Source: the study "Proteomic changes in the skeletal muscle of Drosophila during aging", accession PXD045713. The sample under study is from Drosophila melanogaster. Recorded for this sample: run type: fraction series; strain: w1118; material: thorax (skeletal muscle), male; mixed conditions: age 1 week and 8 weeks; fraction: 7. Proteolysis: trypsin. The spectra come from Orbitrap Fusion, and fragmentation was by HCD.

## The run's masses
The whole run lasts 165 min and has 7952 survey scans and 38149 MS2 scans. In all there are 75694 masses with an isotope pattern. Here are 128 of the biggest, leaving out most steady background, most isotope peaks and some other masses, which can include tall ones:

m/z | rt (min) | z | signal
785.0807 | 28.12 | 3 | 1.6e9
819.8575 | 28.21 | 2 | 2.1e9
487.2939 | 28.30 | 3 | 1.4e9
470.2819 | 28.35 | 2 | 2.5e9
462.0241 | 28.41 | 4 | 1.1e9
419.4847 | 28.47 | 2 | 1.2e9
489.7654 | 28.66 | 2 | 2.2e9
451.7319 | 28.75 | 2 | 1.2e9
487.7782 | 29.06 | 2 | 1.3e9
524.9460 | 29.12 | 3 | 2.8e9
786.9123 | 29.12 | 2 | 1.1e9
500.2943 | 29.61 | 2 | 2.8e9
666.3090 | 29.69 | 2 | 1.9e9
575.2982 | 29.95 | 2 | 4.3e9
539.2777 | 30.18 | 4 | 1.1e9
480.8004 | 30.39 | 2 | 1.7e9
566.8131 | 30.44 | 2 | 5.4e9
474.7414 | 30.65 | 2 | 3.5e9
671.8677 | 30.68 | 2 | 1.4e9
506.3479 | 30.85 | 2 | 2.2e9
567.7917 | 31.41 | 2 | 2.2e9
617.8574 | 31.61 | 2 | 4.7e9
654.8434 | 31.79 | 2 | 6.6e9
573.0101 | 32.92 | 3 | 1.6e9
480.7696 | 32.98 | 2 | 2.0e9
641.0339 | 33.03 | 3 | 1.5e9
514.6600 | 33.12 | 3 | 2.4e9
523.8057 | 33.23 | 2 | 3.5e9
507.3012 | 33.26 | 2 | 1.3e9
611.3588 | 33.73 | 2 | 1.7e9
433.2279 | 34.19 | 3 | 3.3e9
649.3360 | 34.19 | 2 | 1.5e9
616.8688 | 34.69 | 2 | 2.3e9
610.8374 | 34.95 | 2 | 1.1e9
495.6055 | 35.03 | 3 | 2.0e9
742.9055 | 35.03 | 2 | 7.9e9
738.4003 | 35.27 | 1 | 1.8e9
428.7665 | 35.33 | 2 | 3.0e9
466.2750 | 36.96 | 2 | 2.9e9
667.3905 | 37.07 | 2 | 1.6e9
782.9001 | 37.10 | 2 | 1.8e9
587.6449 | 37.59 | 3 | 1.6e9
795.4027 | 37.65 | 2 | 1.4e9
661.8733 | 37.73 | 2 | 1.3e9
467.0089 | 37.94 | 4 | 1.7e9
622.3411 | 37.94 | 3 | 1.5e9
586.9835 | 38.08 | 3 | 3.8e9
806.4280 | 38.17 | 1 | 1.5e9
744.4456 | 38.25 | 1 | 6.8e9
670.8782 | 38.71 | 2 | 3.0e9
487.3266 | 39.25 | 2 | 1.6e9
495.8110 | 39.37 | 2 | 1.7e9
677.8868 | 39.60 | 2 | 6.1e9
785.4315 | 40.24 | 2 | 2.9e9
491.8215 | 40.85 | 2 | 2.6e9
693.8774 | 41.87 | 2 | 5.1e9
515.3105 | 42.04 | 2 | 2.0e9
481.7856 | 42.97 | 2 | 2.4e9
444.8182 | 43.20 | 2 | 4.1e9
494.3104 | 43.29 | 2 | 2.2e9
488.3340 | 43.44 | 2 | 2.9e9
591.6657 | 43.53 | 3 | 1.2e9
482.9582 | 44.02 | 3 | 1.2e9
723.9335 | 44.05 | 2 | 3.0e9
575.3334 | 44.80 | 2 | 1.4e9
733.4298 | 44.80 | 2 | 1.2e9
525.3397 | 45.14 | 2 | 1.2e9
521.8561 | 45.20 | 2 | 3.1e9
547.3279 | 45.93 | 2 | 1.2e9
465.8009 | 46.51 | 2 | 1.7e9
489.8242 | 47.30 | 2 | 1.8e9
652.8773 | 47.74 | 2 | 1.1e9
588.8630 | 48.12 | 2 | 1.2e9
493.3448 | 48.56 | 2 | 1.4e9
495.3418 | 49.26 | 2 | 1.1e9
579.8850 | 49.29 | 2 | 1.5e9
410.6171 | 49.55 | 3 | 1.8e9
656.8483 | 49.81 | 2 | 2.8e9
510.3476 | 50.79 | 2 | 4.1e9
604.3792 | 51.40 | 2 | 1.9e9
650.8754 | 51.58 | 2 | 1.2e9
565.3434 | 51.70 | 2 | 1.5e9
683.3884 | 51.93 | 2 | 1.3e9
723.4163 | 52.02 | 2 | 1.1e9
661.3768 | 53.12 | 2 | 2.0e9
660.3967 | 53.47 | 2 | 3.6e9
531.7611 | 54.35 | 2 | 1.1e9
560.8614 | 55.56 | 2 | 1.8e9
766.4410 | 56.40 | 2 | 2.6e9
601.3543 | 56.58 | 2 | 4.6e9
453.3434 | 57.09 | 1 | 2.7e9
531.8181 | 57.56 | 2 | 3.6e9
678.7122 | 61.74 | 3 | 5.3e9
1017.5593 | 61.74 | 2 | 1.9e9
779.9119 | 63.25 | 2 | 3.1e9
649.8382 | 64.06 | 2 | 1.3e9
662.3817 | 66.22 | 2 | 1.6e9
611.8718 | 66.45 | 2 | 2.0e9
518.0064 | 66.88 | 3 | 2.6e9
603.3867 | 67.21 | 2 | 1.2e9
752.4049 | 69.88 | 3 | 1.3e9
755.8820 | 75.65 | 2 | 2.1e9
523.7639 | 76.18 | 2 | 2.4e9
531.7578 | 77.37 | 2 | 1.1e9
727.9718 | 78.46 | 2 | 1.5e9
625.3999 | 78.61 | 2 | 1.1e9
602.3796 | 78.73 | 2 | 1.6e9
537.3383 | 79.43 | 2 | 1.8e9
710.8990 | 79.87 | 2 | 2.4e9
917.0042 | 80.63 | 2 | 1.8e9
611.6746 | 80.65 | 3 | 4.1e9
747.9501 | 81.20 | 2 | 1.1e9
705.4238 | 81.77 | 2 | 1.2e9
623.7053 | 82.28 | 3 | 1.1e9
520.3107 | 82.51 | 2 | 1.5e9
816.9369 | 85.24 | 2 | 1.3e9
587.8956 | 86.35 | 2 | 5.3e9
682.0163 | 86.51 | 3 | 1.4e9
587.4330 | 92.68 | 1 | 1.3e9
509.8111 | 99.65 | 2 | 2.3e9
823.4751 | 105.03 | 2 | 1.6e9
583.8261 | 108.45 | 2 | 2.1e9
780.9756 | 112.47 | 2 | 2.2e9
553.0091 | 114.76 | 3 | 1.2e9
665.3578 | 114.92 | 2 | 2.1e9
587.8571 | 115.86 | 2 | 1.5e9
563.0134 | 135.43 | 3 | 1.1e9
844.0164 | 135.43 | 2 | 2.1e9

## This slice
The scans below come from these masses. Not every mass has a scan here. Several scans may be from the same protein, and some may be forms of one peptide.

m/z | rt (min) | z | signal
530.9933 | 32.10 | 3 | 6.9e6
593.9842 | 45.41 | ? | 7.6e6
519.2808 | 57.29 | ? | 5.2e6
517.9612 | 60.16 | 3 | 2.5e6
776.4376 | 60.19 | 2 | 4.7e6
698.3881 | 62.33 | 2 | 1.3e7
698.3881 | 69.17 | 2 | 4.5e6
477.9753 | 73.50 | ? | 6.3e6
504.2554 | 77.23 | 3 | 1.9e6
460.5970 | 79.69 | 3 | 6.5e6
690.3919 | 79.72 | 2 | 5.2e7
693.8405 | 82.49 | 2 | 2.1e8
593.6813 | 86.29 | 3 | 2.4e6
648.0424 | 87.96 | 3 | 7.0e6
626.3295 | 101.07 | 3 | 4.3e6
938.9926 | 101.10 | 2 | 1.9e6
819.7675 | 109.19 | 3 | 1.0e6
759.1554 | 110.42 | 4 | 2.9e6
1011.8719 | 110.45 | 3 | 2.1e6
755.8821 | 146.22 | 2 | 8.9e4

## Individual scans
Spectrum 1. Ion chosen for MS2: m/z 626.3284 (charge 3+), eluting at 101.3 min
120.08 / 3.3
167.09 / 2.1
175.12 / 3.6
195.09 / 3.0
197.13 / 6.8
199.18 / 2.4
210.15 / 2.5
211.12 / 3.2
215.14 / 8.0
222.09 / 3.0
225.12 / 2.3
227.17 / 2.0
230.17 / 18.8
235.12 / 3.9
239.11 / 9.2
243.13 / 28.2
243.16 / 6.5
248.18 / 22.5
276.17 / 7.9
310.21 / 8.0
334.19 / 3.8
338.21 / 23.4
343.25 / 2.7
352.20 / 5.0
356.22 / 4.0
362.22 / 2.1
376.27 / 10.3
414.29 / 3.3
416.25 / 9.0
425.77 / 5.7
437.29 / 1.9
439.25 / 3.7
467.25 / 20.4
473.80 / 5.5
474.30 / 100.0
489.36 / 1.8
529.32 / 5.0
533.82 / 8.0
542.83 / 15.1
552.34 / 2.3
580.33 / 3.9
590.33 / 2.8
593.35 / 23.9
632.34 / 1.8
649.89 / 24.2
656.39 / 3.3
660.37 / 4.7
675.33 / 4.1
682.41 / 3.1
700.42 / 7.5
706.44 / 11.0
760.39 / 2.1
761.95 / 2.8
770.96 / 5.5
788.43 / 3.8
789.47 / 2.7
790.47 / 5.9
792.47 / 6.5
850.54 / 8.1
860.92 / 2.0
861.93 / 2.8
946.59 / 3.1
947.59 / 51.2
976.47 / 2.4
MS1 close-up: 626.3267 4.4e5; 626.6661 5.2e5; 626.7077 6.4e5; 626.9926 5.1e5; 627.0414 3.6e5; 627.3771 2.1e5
Peak assignments: 175.12 y1; 276.17 y2; 632.34 y5; 760.39 y6; 976.47 y8; 416.25 b1; 660.37 b3; 788.43 b4; 120.08 imm F; 230.17 whole tag
Peptide: (tmt)-WPFQLSEQQLDTR
Posterior probability: 90%
Source protein: LD13361p (Snx27, Q9W486)

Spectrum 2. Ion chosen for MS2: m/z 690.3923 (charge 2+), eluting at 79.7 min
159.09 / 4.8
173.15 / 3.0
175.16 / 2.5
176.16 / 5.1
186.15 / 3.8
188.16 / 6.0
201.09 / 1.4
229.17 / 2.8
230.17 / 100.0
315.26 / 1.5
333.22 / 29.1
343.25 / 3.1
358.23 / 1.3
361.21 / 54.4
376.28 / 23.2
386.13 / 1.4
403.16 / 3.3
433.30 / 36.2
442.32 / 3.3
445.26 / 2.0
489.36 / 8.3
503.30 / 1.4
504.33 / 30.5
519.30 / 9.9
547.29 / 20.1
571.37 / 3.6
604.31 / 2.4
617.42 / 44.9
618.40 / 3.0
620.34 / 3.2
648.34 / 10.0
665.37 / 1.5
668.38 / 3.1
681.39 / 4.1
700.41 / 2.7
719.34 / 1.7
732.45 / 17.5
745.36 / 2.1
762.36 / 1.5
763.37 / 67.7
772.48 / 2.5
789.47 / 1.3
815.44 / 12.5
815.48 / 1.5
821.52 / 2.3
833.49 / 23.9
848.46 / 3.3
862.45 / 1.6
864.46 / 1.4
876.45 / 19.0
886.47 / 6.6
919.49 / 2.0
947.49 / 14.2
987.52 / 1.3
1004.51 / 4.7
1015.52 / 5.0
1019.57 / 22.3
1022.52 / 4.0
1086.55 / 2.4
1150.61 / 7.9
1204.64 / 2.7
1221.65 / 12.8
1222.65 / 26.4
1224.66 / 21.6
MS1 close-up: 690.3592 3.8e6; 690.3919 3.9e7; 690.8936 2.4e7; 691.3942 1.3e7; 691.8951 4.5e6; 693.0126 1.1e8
Peak assignments: 376.28 y1; 433.30 y2; 504.33 y3; 617.42 y4; 732.45 y5; 833.49 y6; 1019.57 y7; 361.21 b1; 547.29 b2; 648.34 b3; 763.37 b4; 876.45 b5; 947.49 b6; 1004.51 b7; 815.48 y6-18; 745.36 b4-18; 333.22 a1; 519.30 a2; 620.34 a3; 848.46 a5; 919.49 a6; 681.39 parent-18^2+; 403.16 internal WTD; 159.09 imm W; 230.17 whole tag
Peptide: (tmt)-MWTDLAGK(tmt)
Posterior probability: 99%
Source protein: RH08058p (CG7322, Q8SYA6)

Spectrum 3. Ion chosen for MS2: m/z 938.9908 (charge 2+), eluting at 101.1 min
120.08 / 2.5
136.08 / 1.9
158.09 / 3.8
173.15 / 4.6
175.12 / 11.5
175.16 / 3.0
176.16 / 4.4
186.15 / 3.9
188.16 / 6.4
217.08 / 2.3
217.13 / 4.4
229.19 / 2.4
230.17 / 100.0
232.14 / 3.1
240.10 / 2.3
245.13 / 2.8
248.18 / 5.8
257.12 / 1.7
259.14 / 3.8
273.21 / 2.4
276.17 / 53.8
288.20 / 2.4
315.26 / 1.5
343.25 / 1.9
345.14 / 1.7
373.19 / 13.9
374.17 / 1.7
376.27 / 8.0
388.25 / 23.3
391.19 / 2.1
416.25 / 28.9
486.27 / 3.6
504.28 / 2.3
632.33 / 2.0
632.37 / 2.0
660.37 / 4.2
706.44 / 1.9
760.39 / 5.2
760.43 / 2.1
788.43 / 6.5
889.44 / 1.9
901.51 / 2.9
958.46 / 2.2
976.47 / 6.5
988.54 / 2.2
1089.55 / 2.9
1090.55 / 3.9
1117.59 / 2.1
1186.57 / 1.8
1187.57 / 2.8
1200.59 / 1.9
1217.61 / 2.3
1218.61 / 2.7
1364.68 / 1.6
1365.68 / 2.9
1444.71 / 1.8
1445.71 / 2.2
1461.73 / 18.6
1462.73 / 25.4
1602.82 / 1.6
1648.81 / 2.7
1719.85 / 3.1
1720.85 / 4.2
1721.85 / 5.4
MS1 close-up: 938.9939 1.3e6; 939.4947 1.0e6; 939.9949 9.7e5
The same neutral mass as scan 1, at another charge and at about the same time. Shared peaks include that scan's b1, b3, b4, y1, y2, y5, y6 and y8.
Peak assignments: 175.12 y1; 276.17 y2; 391.19 y3; 504.28 y4; 632.33 y5; 760.39 y6; 889.44 y7; 976.47 y8; 1089.55 y9; 1217.61 y10; 1364.68 y11; 1461.73 y12; 416.25 b1; 660.37 b3; 788.43 b4; 901.51 b5; 988.54 b6; 1117.59 b7; 158.09 y1-17; 259.14 y2-17; 373.19 y3-18; 374.17 y3-17; 486.27 y4-18; 958.46 y8-18; 1200.59 y10-17; 1444.71 y12-17; 388.25 a1; 632.37 a3; 760.43 a4; 217.08 internal SE; 217.13 internal PF-28; 245.13 internal PF; 257.12 internal QQ; 345.14 internal SEQ; 120.08 imm F; 230.17 whole tag; 1090.55 y9 isotope; 1218.61 y10 isotope; 1445.71 y12-17 isotope; 1462.73 y12 isotope
Peptide: (tmt)-WPFQLSEQQLDTR
Posterior probability: 99%
Source protein: LD13361p (Snx27, Q9W486)

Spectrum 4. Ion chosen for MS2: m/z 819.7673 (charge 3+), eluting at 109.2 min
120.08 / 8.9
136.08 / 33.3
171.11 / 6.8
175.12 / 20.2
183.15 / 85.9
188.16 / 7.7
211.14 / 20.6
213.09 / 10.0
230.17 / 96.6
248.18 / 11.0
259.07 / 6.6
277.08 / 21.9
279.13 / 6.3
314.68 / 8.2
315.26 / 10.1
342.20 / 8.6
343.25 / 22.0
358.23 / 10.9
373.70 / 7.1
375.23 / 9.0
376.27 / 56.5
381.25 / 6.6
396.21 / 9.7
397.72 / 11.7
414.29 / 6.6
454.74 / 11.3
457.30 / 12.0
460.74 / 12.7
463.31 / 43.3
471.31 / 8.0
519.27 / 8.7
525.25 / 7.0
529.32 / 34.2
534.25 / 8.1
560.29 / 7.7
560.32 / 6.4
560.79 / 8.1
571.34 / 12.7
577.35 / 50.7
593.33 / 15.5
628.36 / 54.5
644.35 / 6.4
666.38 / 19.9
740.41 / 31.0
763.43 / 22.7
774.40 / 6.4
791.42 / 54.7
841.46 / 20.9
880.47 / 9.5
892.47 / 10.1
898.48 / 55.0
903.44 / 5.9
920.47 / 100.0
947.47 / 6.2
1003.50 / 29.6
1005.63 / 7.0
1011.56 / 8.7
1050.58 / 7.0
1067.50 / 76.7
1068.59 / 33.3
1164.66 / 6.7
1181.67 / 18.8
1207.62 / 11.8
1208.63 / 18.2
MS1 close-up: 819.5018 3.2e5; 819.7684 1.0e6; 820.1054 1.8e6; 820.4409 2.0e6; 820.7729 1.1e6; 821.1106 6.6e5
Peak assignments: 175.12 y1; 1207.62 y11; 343.25 b1; 414.29 b2; 529.32 b3; 666.38 b4; 397.72 b5^2+; 454.74 b6^2+; 920.47 y8-17; 460.74 y8-17^2+; 560.29 b8-18^2+; 315.26 a1; 120.08 imm F; 230.17 whole tag; 560.79 b8-18^2+ isotope
Peptide: (tmt)-LADHQNQTIGVNALMNVFSR
Posterior probability: 75%
Lower-ranked matches: something unlisted 25%
Source protein: Aluminum tubes, isoform G (alt, Q960Y8), if the peptide is right
Probable second peptide in the scan: (tmt)-LNNGYEM(ox)PILGLGTYNSK(tmt)/3 at m/z 820.11, with 376.27 y1; 457.30 b2; 463.31 y2; 571.34 b3; 577.35 y3; 628.36 b4; 740.41 y4; 791.42 b5; 841.46 y5; 898.48 y6; 1011.56 y7; 1067.50 b7; 1068.59 y8; 1181.67 y9

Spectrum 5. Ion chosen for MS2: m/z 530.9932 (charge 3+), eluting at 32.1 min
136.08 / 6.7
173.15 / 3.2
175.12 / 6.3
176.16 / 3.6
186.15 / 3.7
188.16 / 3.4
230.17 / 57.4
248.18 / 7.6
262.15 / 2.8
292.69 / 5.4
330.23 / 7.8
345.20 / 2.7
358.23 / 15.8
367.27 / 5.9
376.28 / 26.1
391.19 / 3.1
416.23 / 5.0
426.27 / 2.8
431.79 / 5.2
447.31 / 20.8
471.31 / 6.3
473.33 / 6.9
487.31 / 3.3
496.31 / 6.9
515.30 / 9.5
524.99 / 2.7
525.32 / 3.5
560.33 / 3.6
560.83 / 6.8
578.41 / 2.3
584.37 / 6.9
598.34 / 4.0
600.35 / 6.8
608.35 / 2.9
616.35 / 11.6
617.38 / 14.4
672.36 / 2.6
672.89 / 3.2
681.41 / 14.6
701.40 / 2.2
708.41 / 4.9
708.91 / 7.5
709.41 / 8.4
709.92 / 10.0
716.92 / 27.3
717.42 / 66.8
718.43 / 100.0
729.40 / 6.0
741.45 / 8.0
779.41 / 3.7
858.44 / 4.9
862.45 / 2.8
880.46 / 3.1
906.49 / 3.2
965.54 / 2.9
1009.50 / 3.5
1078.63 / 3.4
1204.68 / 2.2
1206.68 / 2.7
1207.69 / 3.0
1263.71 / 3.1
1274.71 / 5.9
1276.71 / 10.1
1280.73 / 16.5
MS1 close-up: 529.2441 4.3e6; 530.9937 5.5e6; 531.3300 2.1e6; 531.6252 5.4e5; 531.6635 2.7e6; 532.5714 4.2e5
Peak assignments: 376.28 y1; 431.79 y3^2+; 496.31 y4^2+; 560.83 y5^2+; 617.38 y6^2+; 358.23 b1; 471.31 b2; 600.35 b3; 729.40 b4; 608.35 b6^2+; 487.31 y2-18; 330.23 a1; 701.40 a4; 524.99 parent-18^3+; 525.32 parent-17^3+; 230.17 whole tag
Peptide: (tmt)-QLEEK(tmt)EK(tmt)
Posterior probability: 98%
Source protein: Aluminum tubes, isoform G (alt, Q960Y8)
Probable second peptide in the scan: (tmt)-DAVTYTEHAK(tmt)/3 at m/z 531.63, with 416.23 b2; 447.31 y2; 515.30 b3; 584.37 y3; 616.35 b4; 779.41 b5; 880.46 b6; 1009.50 b7

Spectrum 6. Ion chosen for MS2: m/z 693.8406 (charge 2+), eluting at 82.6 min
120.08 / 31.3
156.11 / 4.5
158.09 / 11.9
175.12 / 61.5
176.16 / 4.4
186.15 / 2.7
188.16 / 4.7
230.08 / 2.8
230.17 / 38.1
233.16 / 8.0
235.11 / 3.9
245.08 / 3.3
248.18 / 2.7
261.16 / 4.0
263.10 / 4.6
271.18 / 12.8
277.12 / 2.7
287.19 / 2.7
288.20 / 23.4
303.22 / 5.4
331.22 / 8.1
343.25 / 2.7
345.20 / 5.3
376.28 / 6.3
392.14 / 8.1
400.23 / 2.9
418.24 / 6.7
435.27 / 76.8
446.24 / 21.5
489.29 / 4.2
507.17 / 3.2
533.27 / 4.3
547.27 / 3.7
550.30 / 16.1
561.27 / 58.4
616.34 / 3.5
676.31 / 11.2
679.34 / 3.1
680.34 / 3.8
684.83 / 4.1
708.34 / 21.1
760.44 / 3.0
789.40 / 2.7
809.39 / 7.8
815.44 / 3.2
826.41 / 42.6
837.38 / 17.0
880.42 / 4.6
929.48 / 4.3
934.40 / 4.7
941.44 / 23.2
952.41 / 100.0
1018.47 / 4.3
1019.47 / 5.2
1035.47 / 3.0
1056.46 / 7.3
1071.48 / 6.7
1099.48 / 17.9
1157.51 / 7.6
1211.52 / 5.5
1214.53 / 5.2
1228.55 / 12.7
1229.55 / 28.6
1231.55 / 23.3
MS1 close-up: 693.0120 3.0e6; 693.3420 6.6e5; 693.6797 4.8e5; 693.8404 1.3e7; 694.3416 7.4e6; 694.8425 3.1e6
Peak assignments: 175.12 y1; 288.20 y2; 435.27 y3; 550.30 y4; 679.34 y5; 826.41 y6; 941.44 y7; 1056.46 y8; 331.22 b1; 446.24 b2; 561.27 b3; 708.34 b4; 837.38 b5; 952.41 b6; 1099.48 b7; 158.09 y1-17; 271.18 y2-17; 809.39 y6-17; 934.40 b6-18; 303.22 a1; 533.27 a3; 680.34 a4; 1071.48 a7; 684.83 parent-18^2+; 233.16 internal FL-28; 235.11 internal DF-28; 245.08 internal ED; 261.16 internal FL; 263.10 internal DF; 277.12 internal FE; 392.14 internal DFE; 507.17 internal DDFE; 120.08 imm F; 230.17 whole tag
Peptide: (tmt)-TDDFEDFLR
Posterior probability: 99%
Source protein: Reticulon-like protein (Rtnl1, E1JHT6)

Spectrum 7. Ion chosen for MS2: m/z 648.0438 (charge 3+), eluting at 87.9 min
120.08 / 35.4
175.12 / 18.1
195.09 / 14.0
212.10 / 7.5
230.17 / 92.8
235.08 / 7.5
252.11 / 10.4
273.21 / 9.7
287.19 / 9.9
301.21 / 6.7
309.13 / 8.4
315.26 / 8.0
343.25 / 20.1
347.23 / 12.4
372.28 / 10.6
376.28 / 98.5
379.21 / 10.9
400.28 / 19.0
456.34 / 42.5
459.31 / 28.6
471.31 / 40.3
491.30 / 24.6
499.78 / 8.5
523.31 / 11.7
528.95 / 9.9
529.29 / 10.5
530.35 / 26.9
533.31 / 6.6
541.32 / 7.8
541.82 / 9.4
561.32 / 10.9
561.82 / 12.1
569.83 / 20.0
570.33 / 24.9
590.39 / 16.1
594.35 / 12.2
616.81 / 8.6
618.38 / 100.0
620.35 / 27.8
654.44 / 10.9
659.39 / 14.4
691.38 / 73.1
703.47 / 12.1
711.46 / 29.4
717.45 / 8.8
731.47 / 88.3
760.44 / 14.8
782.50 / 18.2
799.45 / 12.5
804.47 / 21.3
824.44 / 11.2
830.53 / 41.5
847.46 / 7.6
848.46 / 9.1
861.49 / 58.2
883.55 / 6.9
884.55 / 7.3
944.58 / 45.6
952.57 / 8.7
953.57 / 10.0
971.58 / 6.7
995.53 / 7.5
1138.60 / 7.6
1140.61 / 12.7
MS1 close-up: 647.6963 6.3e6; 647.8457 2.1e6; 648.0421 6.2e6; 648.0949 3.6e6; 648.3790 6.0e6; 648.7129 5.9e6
Peak assignments: 376.28 y1; 491.30 y2; 620.35 y3; 691.38 y4; 804.47 y5; 861.49 y6; 499.78 y7^2+; 287.19 b1; 400.28 b2; 471.31 b3; 618.38 b4; 731.47 b5; 830.53 b6; 944.58 b7; 541.32 b8^2+; 569.83 b9^2+; 561.32 b9-17^2+; 372.28 a2; 590.39 a4; 703.47 a5; 195.09 internal HG; 252.11 internal NH; 309.13 internal NHG; 379.21 internal HGIA; 120.08 imm F; 230.17 whole tag; 541.82 b8^2+ isotope; 561.82 b9-17^2+ isotope; 570.33 b9^2+ isotope
Peptide: (tmt)-GIAFLVNHGIAEDK(tmt)
Posterior probability: 99%
Source protein: LD12611p (CG5340, Q86B83)

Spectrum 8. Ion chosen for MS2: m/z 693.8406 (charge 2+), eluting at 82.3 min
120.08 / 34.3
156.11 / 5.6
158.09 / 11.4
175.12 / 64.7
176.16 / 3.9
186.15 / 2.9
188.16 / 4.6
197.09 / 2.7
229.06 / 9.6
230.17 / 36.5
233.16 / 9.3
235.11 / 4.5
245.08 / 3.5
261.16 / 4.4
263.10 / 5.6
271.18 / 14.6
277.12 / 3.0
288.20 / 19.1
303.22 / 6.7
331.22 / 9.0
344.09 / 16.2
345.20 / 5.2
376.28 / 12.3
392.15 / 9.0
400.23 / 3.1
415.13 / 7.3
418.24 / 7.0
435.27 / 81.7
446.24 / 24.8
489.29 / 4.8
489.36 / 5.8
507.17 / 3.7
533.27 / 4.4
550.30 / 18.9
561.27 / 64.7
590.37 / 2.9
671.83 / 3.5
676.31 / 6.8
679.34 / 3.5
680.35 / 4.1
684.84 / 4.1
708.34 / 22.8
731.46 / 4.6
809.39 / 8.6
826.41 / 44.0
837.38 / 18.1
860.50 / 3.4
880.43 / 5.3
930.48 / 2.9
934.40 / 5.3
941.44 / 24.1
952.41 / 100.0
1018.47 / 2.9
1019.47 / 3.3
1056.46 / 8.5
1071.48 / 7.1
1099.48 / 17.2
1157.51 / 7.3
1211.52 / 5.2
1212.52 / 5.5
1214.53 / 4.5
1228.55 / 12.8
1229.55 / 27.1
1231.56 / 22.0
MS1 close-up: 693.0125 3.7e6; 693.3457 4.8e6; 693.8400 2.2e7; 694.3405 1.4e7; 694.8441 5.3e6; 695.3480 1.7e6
The same precursor as scan 6 and at about the same time. Recurring here: that scan's y1, y2, y3, y4, y5, y6, y7 and y8.
Peak assignments: 175.12 y1; 288.20 y2; 435.27 y3; 550.30 y4; 679.34 y5; 826.41 y6; 941.44 y7; 1056.46 y8; 331.22 b1; 446.24 b2; 561.27 b3; 708.34 b4; 837.38 b5; 952.41 b6; 1099.48 b7; 158.09 y1-17; 271.18 y2-17; 809.39 y6-17; 934.40 b6-18; 303.22 a1; 533.27 a3; 680.35 a4; 1071.48 a7; 684.84 parent-18^2+; 233.16 internal FL-28; 235.11 internal DF-28; 245.08 internal ED; 261.16 internal FL; 263.10 internal DF; 277.12 internal FE; 392.15 internal DFE; 507.17 internal DDFE; 120.08 imm F; 230.17 whole tag
Peptide: (tmt)-TDDFEDFLR
Posterior probability: 99%
Source protein: Reticulon-like protein (Rtnl1, E1JHT6)

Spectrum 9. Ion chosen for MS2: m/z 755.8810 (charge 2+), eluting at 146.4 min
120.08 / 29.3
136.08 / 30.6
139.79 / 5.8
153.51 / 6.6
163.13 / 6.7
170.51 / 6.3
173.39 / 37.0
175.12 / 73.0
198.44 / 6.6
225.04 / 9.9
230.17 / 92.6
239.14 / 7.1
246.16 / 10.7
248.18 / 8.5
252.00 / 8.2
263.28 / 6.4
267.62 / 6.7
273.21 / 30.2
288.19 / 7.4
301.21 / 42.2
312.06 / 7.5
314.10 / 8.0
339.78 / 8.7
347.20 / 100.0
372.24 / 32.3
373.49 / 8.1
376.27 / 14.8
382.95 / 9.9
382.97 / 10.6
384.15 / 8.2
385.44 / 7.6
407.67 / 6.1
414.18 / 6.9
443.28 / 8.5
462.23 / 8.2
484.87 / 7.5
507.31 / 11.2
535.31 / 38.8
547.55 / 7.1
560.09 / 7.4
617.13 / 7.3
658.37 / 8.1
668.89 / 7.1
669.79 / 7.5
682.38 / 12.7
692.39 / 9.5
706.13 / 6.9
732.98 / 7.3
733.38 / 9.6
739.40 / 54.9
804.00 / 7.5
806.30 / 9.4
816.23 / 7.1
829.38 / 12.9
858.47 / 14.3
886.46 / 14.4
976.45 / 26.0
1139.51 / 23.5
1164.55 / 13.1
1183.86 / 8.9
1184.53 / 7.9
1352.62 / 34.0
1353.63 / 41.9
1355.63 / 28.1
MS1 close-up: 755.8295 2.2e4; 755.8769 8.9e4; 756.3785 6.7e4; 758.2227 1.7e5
Peak assignments: 175.12 y1; 246.16 y2; 347.20 y3; 462.23 y4; 829.38 y7; 976.45 y8; 1139.51 y9; 301.21 b1; 372.24 b2; 535.31 b3; 682.38 b4; 739.40 b5; 886.46 b6; 1164.55 b8; 273.21 a1; 507.31 a3; 858.47 a6; 120.08 imm F; 136.08 imm Y; 230.17 whole tag
Peptide: (tmt)-AAYFGFYDTAR
Posterior probability: 99%
Source protein: ADP,ATP carrier protein (sesB, Q26365)

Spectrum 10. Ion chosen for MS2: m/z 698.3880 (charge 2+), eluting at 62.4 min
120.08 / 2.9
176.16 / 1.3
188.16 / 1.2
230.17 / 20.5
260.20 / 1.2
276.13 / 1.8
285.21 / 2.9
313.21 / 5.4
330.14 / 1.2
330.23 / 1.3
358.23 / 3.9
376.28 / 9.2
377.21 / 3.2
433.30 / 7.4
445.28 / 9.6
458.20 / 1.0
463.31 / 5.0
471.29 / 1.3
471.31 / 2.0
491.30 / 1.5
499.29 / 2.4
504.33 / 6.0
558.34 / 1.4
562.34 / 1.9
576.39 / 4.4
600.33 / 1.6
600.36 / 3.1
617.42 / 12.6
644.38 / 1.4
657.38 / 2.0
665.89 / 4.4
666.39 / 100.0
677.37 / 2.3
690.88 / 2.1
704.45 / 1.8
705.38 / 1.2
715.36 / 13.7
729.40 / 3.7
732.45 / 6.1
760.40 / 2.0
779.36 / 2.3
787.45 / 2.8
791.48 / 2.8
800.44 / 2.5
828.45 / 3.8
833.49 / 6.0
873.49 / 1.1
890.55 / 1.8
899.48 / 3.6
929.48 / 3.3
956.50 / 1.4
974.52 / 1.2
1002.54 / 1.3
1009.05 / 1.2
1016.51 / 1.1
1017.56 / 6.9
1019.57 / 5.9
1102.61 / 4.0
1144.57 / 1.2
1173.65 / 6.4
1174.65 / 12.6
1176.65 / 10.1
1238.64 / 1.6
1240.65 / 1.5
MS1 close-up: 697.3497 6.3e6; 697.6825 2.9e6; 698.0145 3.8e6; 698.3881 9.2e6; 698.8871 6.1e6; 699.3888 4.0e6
Against scan 2, this peptide measures about 15.99 Da heavier. Recurring here: scan 2's y1, y2, y3, y4, y5, y6 and y7. Moved by the same mass: scan 2's b1 to 377.21, b4 to 779.36.
Peak assignments: 376.28 y1; 433.30 y2; 504.33 y3; 617.42 y4; 732.45 y5; 833.49 y6; 1019.57 y7; 377.21 b1; 779.36 b4; 1002.54 y7-17; 499.29 b2-64; 600.33 b3-64; 715.36 b4-64; 828.45 b5-64; 899.48 b6-64; 956.50 b7-64; 666.39 parent-64^2+; 230.17 whole tag
Peptide: (tmt)-M(ox)WTDLAGK(tmt)
Posterior probability: 99%
Source protein: RH08058p (CG7322, Q8SYA6)

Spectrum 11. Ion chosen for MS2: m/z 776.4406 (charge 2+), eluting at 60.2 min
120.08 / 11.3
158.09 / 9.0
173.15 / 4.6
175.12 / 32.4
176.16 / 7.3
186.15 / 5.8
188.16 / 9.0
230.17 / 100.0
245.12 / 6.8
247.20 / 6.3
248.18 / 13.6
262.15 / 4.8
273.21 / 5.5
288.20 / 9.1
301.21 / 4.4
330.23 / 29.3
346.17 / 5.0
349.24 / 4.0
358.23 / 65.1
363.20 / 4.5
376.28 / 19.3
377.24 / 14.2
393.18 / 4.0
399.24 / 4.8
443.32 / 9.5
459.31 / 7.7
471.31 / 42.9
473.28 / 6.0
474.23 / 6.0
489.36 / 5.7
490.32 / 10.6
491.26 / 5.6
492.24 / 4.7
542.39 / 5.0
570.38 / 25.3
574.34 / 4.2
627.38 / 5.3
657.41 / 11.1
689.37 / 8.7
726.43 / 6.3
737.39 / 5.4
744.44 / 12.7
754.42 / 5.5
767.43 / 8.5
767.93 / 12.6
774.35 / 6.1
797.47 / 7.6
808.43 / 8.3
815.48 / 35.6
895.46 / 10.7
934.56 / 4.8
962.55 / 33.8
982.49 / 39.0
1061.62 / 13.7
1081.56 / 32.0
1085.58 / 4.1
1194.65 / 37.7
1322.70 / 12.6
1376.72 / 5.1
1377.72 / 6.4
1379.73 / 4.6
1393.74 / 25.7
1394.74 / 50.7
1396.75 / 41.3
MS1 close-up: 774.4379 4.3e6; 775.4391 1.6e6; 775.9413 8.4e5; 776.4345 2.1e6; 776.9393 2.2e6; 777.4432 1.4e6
Peak assignments: 175.12 y1; 262.15 y2; 363.20 y3; 491.26 y4; 737.39 y6; 808.43 y7; 895.46 y8; 982.49 y9; 1081.56 y10; 1194.65 y11; 358.23 b1; 471.31 b2; 570.38 b3; 657.41 b4; 744.44 b5; 815.48 b6; 962.55 b7; 1061.62 b8; 158.09 y1-17; 245.12 y2-17; 346.17 y3-17; 474.23 y4-17; 726.43 b5-18; 797.47 b6-18; 330.23 a1; 443.32 a2; 542.39 a3; 934.56 a7; 767.43 parent-18^2+; 767.93 parent-17^2+; 393.18 internal SSAF; 120.08 imm F; 230.17 whole tag
Peptide: (tmt)-QLVSSAFVQTSR
Posterior probability: 99%
Source protein: E3 ubiquitin-protein ligase UBR1 (Ubr1, Q9VX91)

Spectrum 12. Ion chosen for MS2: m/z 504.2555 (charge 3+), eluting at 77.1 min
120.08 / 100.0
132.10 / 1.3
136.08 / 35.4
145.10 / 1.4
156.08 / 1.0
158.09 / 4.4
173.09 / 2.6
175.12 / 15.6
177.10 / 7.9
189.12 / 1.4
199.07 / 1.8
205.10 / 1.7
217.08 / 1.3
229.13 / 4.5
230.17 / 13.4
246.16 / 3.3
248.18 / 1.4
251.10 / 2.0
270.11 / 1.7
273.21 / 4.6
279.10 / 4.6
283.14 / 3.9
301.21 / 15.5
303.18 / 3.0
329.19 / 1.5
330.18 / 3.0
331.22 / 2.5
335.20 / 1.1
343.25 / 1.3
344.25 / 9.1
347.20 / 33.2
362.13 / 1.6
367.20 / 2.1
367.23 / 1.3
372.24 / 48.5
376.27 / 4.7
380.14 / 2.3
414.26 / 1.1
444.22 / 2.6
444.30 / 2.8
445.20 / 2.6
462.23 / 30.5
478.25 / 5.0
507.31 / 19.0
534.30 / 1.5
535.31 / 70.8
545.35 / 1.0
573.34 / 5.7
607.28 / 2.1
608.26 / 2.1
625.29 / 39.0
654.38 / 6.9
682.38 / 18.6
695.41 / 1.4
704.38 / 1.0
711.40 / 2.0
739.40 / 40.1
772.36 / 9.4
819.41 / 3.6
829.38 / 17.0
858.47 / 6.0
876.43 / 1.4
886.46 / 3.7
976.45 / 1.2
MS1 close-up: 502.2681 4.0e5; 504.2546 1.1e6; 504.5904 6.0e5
Same neutral mass as scan 9, in a different charge state, but 69 min earlier. Shared peaks include that scan's b5, b6, y1, y2, y3, y4, y7 and y8.
Peak assignments: 175.12 y1; 246.16 y2; 347.20 y3; 462.23 y4; 625.29 y5; 772.36 y6; 829.38 y7; 976.45 y8; 301.21 b1; 372.24 b2; 535.31 b3; 682.38 b4; 739.40 b5; 886.46 b6; 158.09 y1-17; 229.13 y2-17; 329.19 y3-18; 330.18 y3-17; 444.22 y4-18; 445.20 y4-17; 607.28 y5-18; 608.26 y5-17; 273.21 a1; 344.25 a2; 507.31 a3; 654.38 a4; 711.40 a5; 858.47 a6; 145.10 internal TA-28; 173.09 internal TA; 177.10 internal FG-28; 199.07 internal DT-18; 205.10 internal FG; 217.08 internal DT; 251.10 internal YD-28; 279.10 internal YD; 362.13 internal YDT-18; 380.14 internal YDT; 120.08 imm F; 136.08 imm Y; 230.17 whole tag
Peptide: (tmt)-AAYFGFYDTAR
Posterior probability: 99%
Source protein: ADP,ATP carrier protein (sesB, Q26365)

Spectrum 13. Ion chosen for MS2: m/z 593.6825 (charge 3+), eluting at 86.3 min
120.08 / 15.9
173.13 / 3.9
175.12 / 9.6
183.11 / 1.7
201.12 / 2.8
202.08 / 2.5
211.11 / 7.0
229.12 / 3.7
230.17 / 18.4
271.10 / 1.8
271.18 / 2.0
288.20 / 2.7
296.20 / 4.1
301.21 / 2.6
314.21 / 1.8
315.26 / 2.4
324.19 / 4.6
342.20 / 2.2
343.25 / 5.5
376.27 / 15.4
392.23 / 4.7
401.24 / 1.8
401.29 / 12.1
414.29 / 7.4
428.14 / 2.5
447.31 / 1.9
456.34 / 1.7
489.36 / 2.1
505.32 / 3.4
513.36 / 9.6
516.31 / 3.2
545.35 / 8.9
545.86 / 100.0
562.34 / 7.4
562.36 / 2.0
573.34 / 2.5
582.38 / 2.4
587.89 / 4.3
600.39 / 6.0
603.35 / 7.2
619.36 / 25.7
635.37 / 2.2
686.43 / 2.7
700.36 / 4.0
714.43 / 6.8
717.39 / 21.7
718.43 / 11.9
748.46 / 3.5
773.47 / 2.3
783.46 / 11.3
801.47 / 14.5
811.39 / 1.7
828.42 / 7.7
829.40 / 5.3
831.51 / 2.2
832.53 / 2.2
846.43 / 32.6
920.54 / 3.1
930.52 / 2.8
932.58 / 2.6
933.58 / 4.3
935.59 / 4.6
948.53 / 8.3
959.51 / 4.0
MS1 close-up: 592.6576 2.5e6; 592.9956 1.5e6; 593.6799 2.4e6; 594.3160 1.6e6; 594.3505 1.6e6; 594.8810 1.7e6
Peak assignments: 376.27 y1; 505.32 y2; 562.34 y3; 619.36 y4; 718.43 y5; 831.51 y6; 301.21 b1; 414.29 b2; 513.36 b3; 600.39 b4; 714.43 b5; 801.47 b6; 948.53 b7; 582.38 b4-18; 783.46 b6-18; 930.52 b7-18; 773.47 a6; 920.54 a7; 120.08 imm F; 230.17 whole tag
Peptide: (tmt)-ALVSNSFIVGGEK(tmt)
Posterior probability: 90%
Source protein: E3 ubiquitin-protein ligase UBR1 (Ubr1, Q9VX91)

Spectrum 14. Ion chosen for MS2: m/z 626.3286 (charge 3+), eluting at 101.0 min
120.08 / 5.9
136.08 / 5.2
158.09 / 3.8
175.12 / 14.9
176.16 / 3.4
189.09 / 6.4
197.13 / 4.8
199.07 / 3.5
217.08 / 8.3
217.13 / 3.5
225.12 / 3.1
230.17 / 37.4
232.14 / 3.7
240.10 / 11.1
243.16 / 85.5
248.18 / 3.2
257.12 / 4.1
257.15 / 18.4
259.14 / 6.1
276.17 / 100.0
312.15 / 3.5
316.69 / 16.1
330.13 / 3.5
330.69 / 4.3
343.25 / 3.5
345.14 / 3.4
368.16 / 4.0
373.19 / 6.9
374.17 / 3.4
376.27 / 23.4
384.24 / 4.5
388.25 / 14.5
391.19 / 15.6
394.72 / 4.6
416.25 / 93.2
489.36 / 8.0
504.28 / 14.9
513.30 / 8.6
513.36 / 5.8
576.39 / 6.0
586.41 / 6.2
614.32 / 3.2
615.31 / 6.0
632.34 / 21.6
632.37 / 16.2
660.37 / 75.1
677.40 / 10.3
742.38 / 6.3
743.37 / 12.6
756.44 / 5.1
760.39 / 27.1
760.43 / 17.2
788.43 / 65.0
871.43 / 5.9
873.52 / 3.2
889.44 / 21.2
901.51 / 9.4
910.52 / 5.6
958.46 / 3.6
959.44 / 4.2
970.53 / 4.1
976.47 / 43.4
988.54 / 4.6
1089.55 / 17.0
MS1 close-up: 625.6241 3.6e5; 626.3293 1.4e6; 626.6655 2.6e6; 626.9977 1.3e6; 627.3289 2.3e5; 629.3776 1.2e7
Same precursor as scan 1 and at about the same time. Recurring here: scan 1's b1, b3, b4, y1, y2, y5, y6 and y8.
Peak assignments: 175.12 y1; 276.17 y2; 391.19 y3; 504.28 y4; 632.34 y5; 760.39 y6; 889.44 y7; 976.47 y8; 1089.55 y9; 416.25 b1; 513.30 b2; 660.37 b3; 788.43 b4; 901.51 b5; 988.54 b6; 158.09 y1-17; 259.14 y2-17; 373.19 y3-18; 374.17 y3-17; 614.32 y5-18; 615.31 y5-17; 742.38 y6-18; 743.37 y6-17; 871.43 y7-18; 958.46 y8-18; 959.44 y8-17; 970.53 b6-18; 388.25 a1; 632.37 a3; 760.43 a4; 873.52 a5; 189.09 internal SE-28; 199.07 internal SE-18; 217.08 internal SE; 257.12 internal QQ; 345.14 internal SEQ; 120.08 imm F; 230.17 whole tag
Peptide: (tmt)-WPFQLSEQQLDTR
Posterior probability: 99%
Source protein: LD13361p (Snx27, Q9W486)

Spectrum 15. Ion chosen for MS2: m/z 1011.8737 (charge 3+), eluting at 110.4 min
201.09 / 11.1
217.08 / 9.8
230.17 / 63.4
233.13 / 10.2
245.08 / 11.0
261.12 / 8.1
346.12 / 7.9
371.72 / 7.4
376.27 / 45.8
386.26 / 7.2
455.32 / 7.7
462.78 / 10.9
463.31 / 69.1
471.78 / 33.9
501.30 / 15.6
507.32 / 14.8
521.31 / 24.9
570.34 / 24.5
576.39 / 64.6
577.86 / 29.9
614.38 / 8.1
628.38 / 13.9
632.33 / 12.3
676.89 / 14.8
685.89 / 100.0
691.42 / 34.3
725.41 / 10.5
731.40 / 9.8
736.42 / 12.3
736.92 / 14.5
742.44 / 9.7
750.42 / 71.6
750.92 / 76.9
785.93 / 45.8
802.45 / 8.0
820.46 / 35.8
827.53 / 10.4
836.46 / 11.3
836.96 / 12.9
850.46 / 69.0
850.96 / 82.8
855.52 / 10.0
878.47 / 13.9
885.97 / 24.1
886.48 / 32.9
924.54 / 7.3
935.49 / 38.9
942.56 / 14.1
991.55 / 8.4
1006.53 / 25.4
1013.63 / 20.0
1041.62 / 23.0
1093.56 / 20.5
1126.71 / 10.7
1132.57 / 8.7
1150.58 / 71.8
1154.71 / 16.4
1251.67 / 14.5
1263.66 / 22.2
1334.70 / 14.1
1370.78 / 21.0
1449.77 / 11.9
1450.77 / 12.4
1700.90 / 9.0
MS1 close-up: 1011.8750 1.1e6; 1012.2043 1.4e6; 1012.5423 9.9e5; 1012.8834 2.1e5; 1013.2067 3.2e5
Peak assignments: 376.27 y1; 463.31 y2; 576.39 y3; 691.42 y4; 820.46 y5; 935.49 y6; 1006.53 y7; 1093.56 y8; 1150.58 y9; 1263.66 y10; 632.33 y10^2+; 1334.70 y11; 501.30 b2; 614.38 b3; 742.44 b4; 371.72 b4^2+; 855.52 b5; 942.56 b6; 471.78 b6^2+; 1041.62 b7; 521.31 b7^2+; 1154.71 b8; 577.86 b8^2+; 628.38 b9^2+; 1370.78 b10; 685.89 b10^2+; 750.42 b11^2+; 785.93 b12^2+; 850.46 b13^2+; 885.97 b14^2+; 802.45 y5-18; 1132.57 y9-18; 725.41 b4-17; 924.54 b6-18; 462.78 b6-18^2+; 676.89 b10-18^2+; 827.53 a5; 1013.63 a7; 1126.71 a8; 201.09 internal EA; 217.08 internal TD; 245.08 internal DE; 346.12 internal TDE; 230.17 whole tag; 750.92 b11^2+ isotope; 850.96 b13^2+ isotope; 886.48 b14^2+ isotope
Peptide: (tmt)-RDIQLSVLTDEAEALGSADEDLSK(tmt)
Posterior probability: 99%
Source protein: 1-phosphatidylinositol 4,5-bisphosphate phosphodiesterase classes I and II (Plc21C, P25455)

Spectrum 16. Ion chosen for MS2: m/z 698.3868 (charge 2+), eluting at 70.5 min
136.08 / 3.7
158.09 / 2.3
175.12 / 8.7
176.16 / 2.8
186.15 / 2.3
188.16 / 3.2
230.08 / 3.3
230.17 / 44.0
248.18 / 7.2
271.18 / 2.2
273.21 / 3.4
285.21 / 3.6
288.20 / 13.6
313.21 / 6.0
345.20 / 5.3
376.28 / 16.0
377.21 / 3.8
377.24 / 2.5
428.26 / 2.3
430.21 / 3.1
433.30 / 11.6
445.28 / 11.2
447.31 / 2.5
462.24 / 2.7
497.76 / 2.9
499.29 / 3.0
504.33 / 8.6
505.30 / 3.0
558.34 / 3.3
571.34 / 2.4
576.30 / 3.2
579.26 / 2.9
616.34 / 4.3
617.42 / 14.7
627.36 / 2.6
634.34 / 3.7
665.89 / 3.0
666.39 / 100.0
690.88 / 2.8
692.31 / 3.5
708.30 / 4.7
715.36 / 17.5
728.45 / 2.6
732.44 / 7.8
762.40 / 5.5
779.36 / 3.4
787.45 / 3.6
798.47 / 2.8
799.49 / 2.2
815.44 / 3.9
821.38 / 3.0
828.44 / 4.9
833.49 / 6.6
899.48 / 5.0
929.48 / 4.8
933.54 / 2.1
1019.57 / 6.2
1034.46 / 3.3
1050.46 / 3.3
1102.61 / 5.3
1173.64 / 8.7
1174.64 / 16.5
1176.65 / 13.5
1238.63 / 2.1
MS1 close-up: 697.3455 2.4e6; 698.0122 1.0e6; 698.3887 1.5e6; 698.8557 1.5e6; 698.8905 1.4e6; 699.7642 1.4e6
Same precursor as scan 10, but 8 min later. Shared peaks include that scan's b4, y1, y2, y3, y4, y5, y6 and y7.
Peak assignments: 376.28 y1; 433.30 y2; 504.33 y3; 617.42 y4; 732.44 y5; 833.49 y6; 1019.57 y7; 377.21 b1; 779.36 b4; 499.29 b2-64; 715.36 b4-64; 828.44 b5-64; 899.48 b6-64; 666.39 parent-64^2+; 230.17 whole tag
Peptide: (tmt)-M(ox)WTDLAGK(tmt)
Posterior probability: 99%
Source protein: RH08058p (CG7322, Q8SYA6)

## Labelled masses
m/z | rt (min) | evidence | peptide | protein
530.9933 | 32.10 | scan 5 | (tmt)-QLEEK(tmt)EK(tmt) | alt
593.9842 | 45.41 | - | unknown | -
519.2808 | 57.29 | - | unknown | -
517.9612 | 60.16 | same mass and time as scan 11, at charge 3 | (tmt)-QLVSSAFVQTSR | Ubr1
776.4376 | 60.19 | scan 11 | (tmt)-QLVSSAFVQTSR | Ubr1
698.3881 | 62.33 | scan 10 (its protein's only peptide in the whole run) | (tmt)-M(ox)WTDLAGK(tmt) | RH08058p (Q8SYA6) (rests on one peptide)
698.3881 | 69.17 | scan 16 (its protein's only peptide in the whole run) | (tmt)-M(ox)WTDLAGK(tmt) | RH08058p (Q8SYA6) (rests on one peptide)
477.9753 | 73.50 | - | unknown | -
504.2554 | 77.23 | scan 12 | (tmt)-AAYFGFYDTAR | sesB
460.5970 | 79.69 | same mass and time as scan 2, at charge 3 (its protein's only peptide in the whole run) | (tmt)-MWTDLAGK(tmt) | RH08058p (Q8SYA6) (rests on one peptide)
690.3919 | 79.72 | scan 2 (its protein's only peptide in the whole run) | (tmt)-MWTDLAGK(tmt) | RH08058p (Q8SYA6) (rests on one peptide)
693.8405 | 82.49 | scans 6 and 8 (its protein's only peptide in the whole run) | (tmt)-TDDFEDFLR | Rtnl1 (rests on one peptide)
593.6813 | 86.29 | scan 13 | (tmt)-ALVSNSFIVGGEK(tmt) | Ubr1
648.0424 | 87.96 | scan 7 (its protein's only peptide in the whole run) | (tmt)-GIAFLVNHGIAEDK(tmt) | LD12611p (Q86B83) (rests on one peptide)
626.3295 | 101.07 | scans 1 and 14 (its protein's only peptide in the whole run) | (tmt)-WPFQLSEQQLDTR | Snx27 (rests on one peptide)
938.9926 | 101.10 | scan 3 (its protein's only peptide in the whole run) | (tmt)-WPFQLSEQQLDTR | Snx27 (rests on one peptide)
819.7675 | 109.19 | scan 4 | (tmt)-LADHQNQTIGVNALMNVFSR (uncertain) | alt, if the peptide is right
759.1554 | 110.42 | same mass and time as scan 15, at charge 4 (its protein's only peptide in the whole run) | (tmt)-RDIQLSVLTDEAEALGSADEDLSK(tmt) | Plc21C (rests on one peptide)
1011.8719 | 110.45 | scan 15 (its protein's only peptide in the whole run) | (tmt)-RDIQLSVLTDEAEALGSADEDLSK(tmt) | Plc21C (rests on one peptide)
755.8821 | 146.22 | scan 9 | (tmt)-AAYFGFYDTAR | sesB

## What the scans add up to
- Scans 11 and 13: 2 peptides of E3 ubiquitin-protein ligase UBR1 (Ubr1, Q9VX91). These scans cover residues 587-599 and 1143-1154 of its 1824 residues.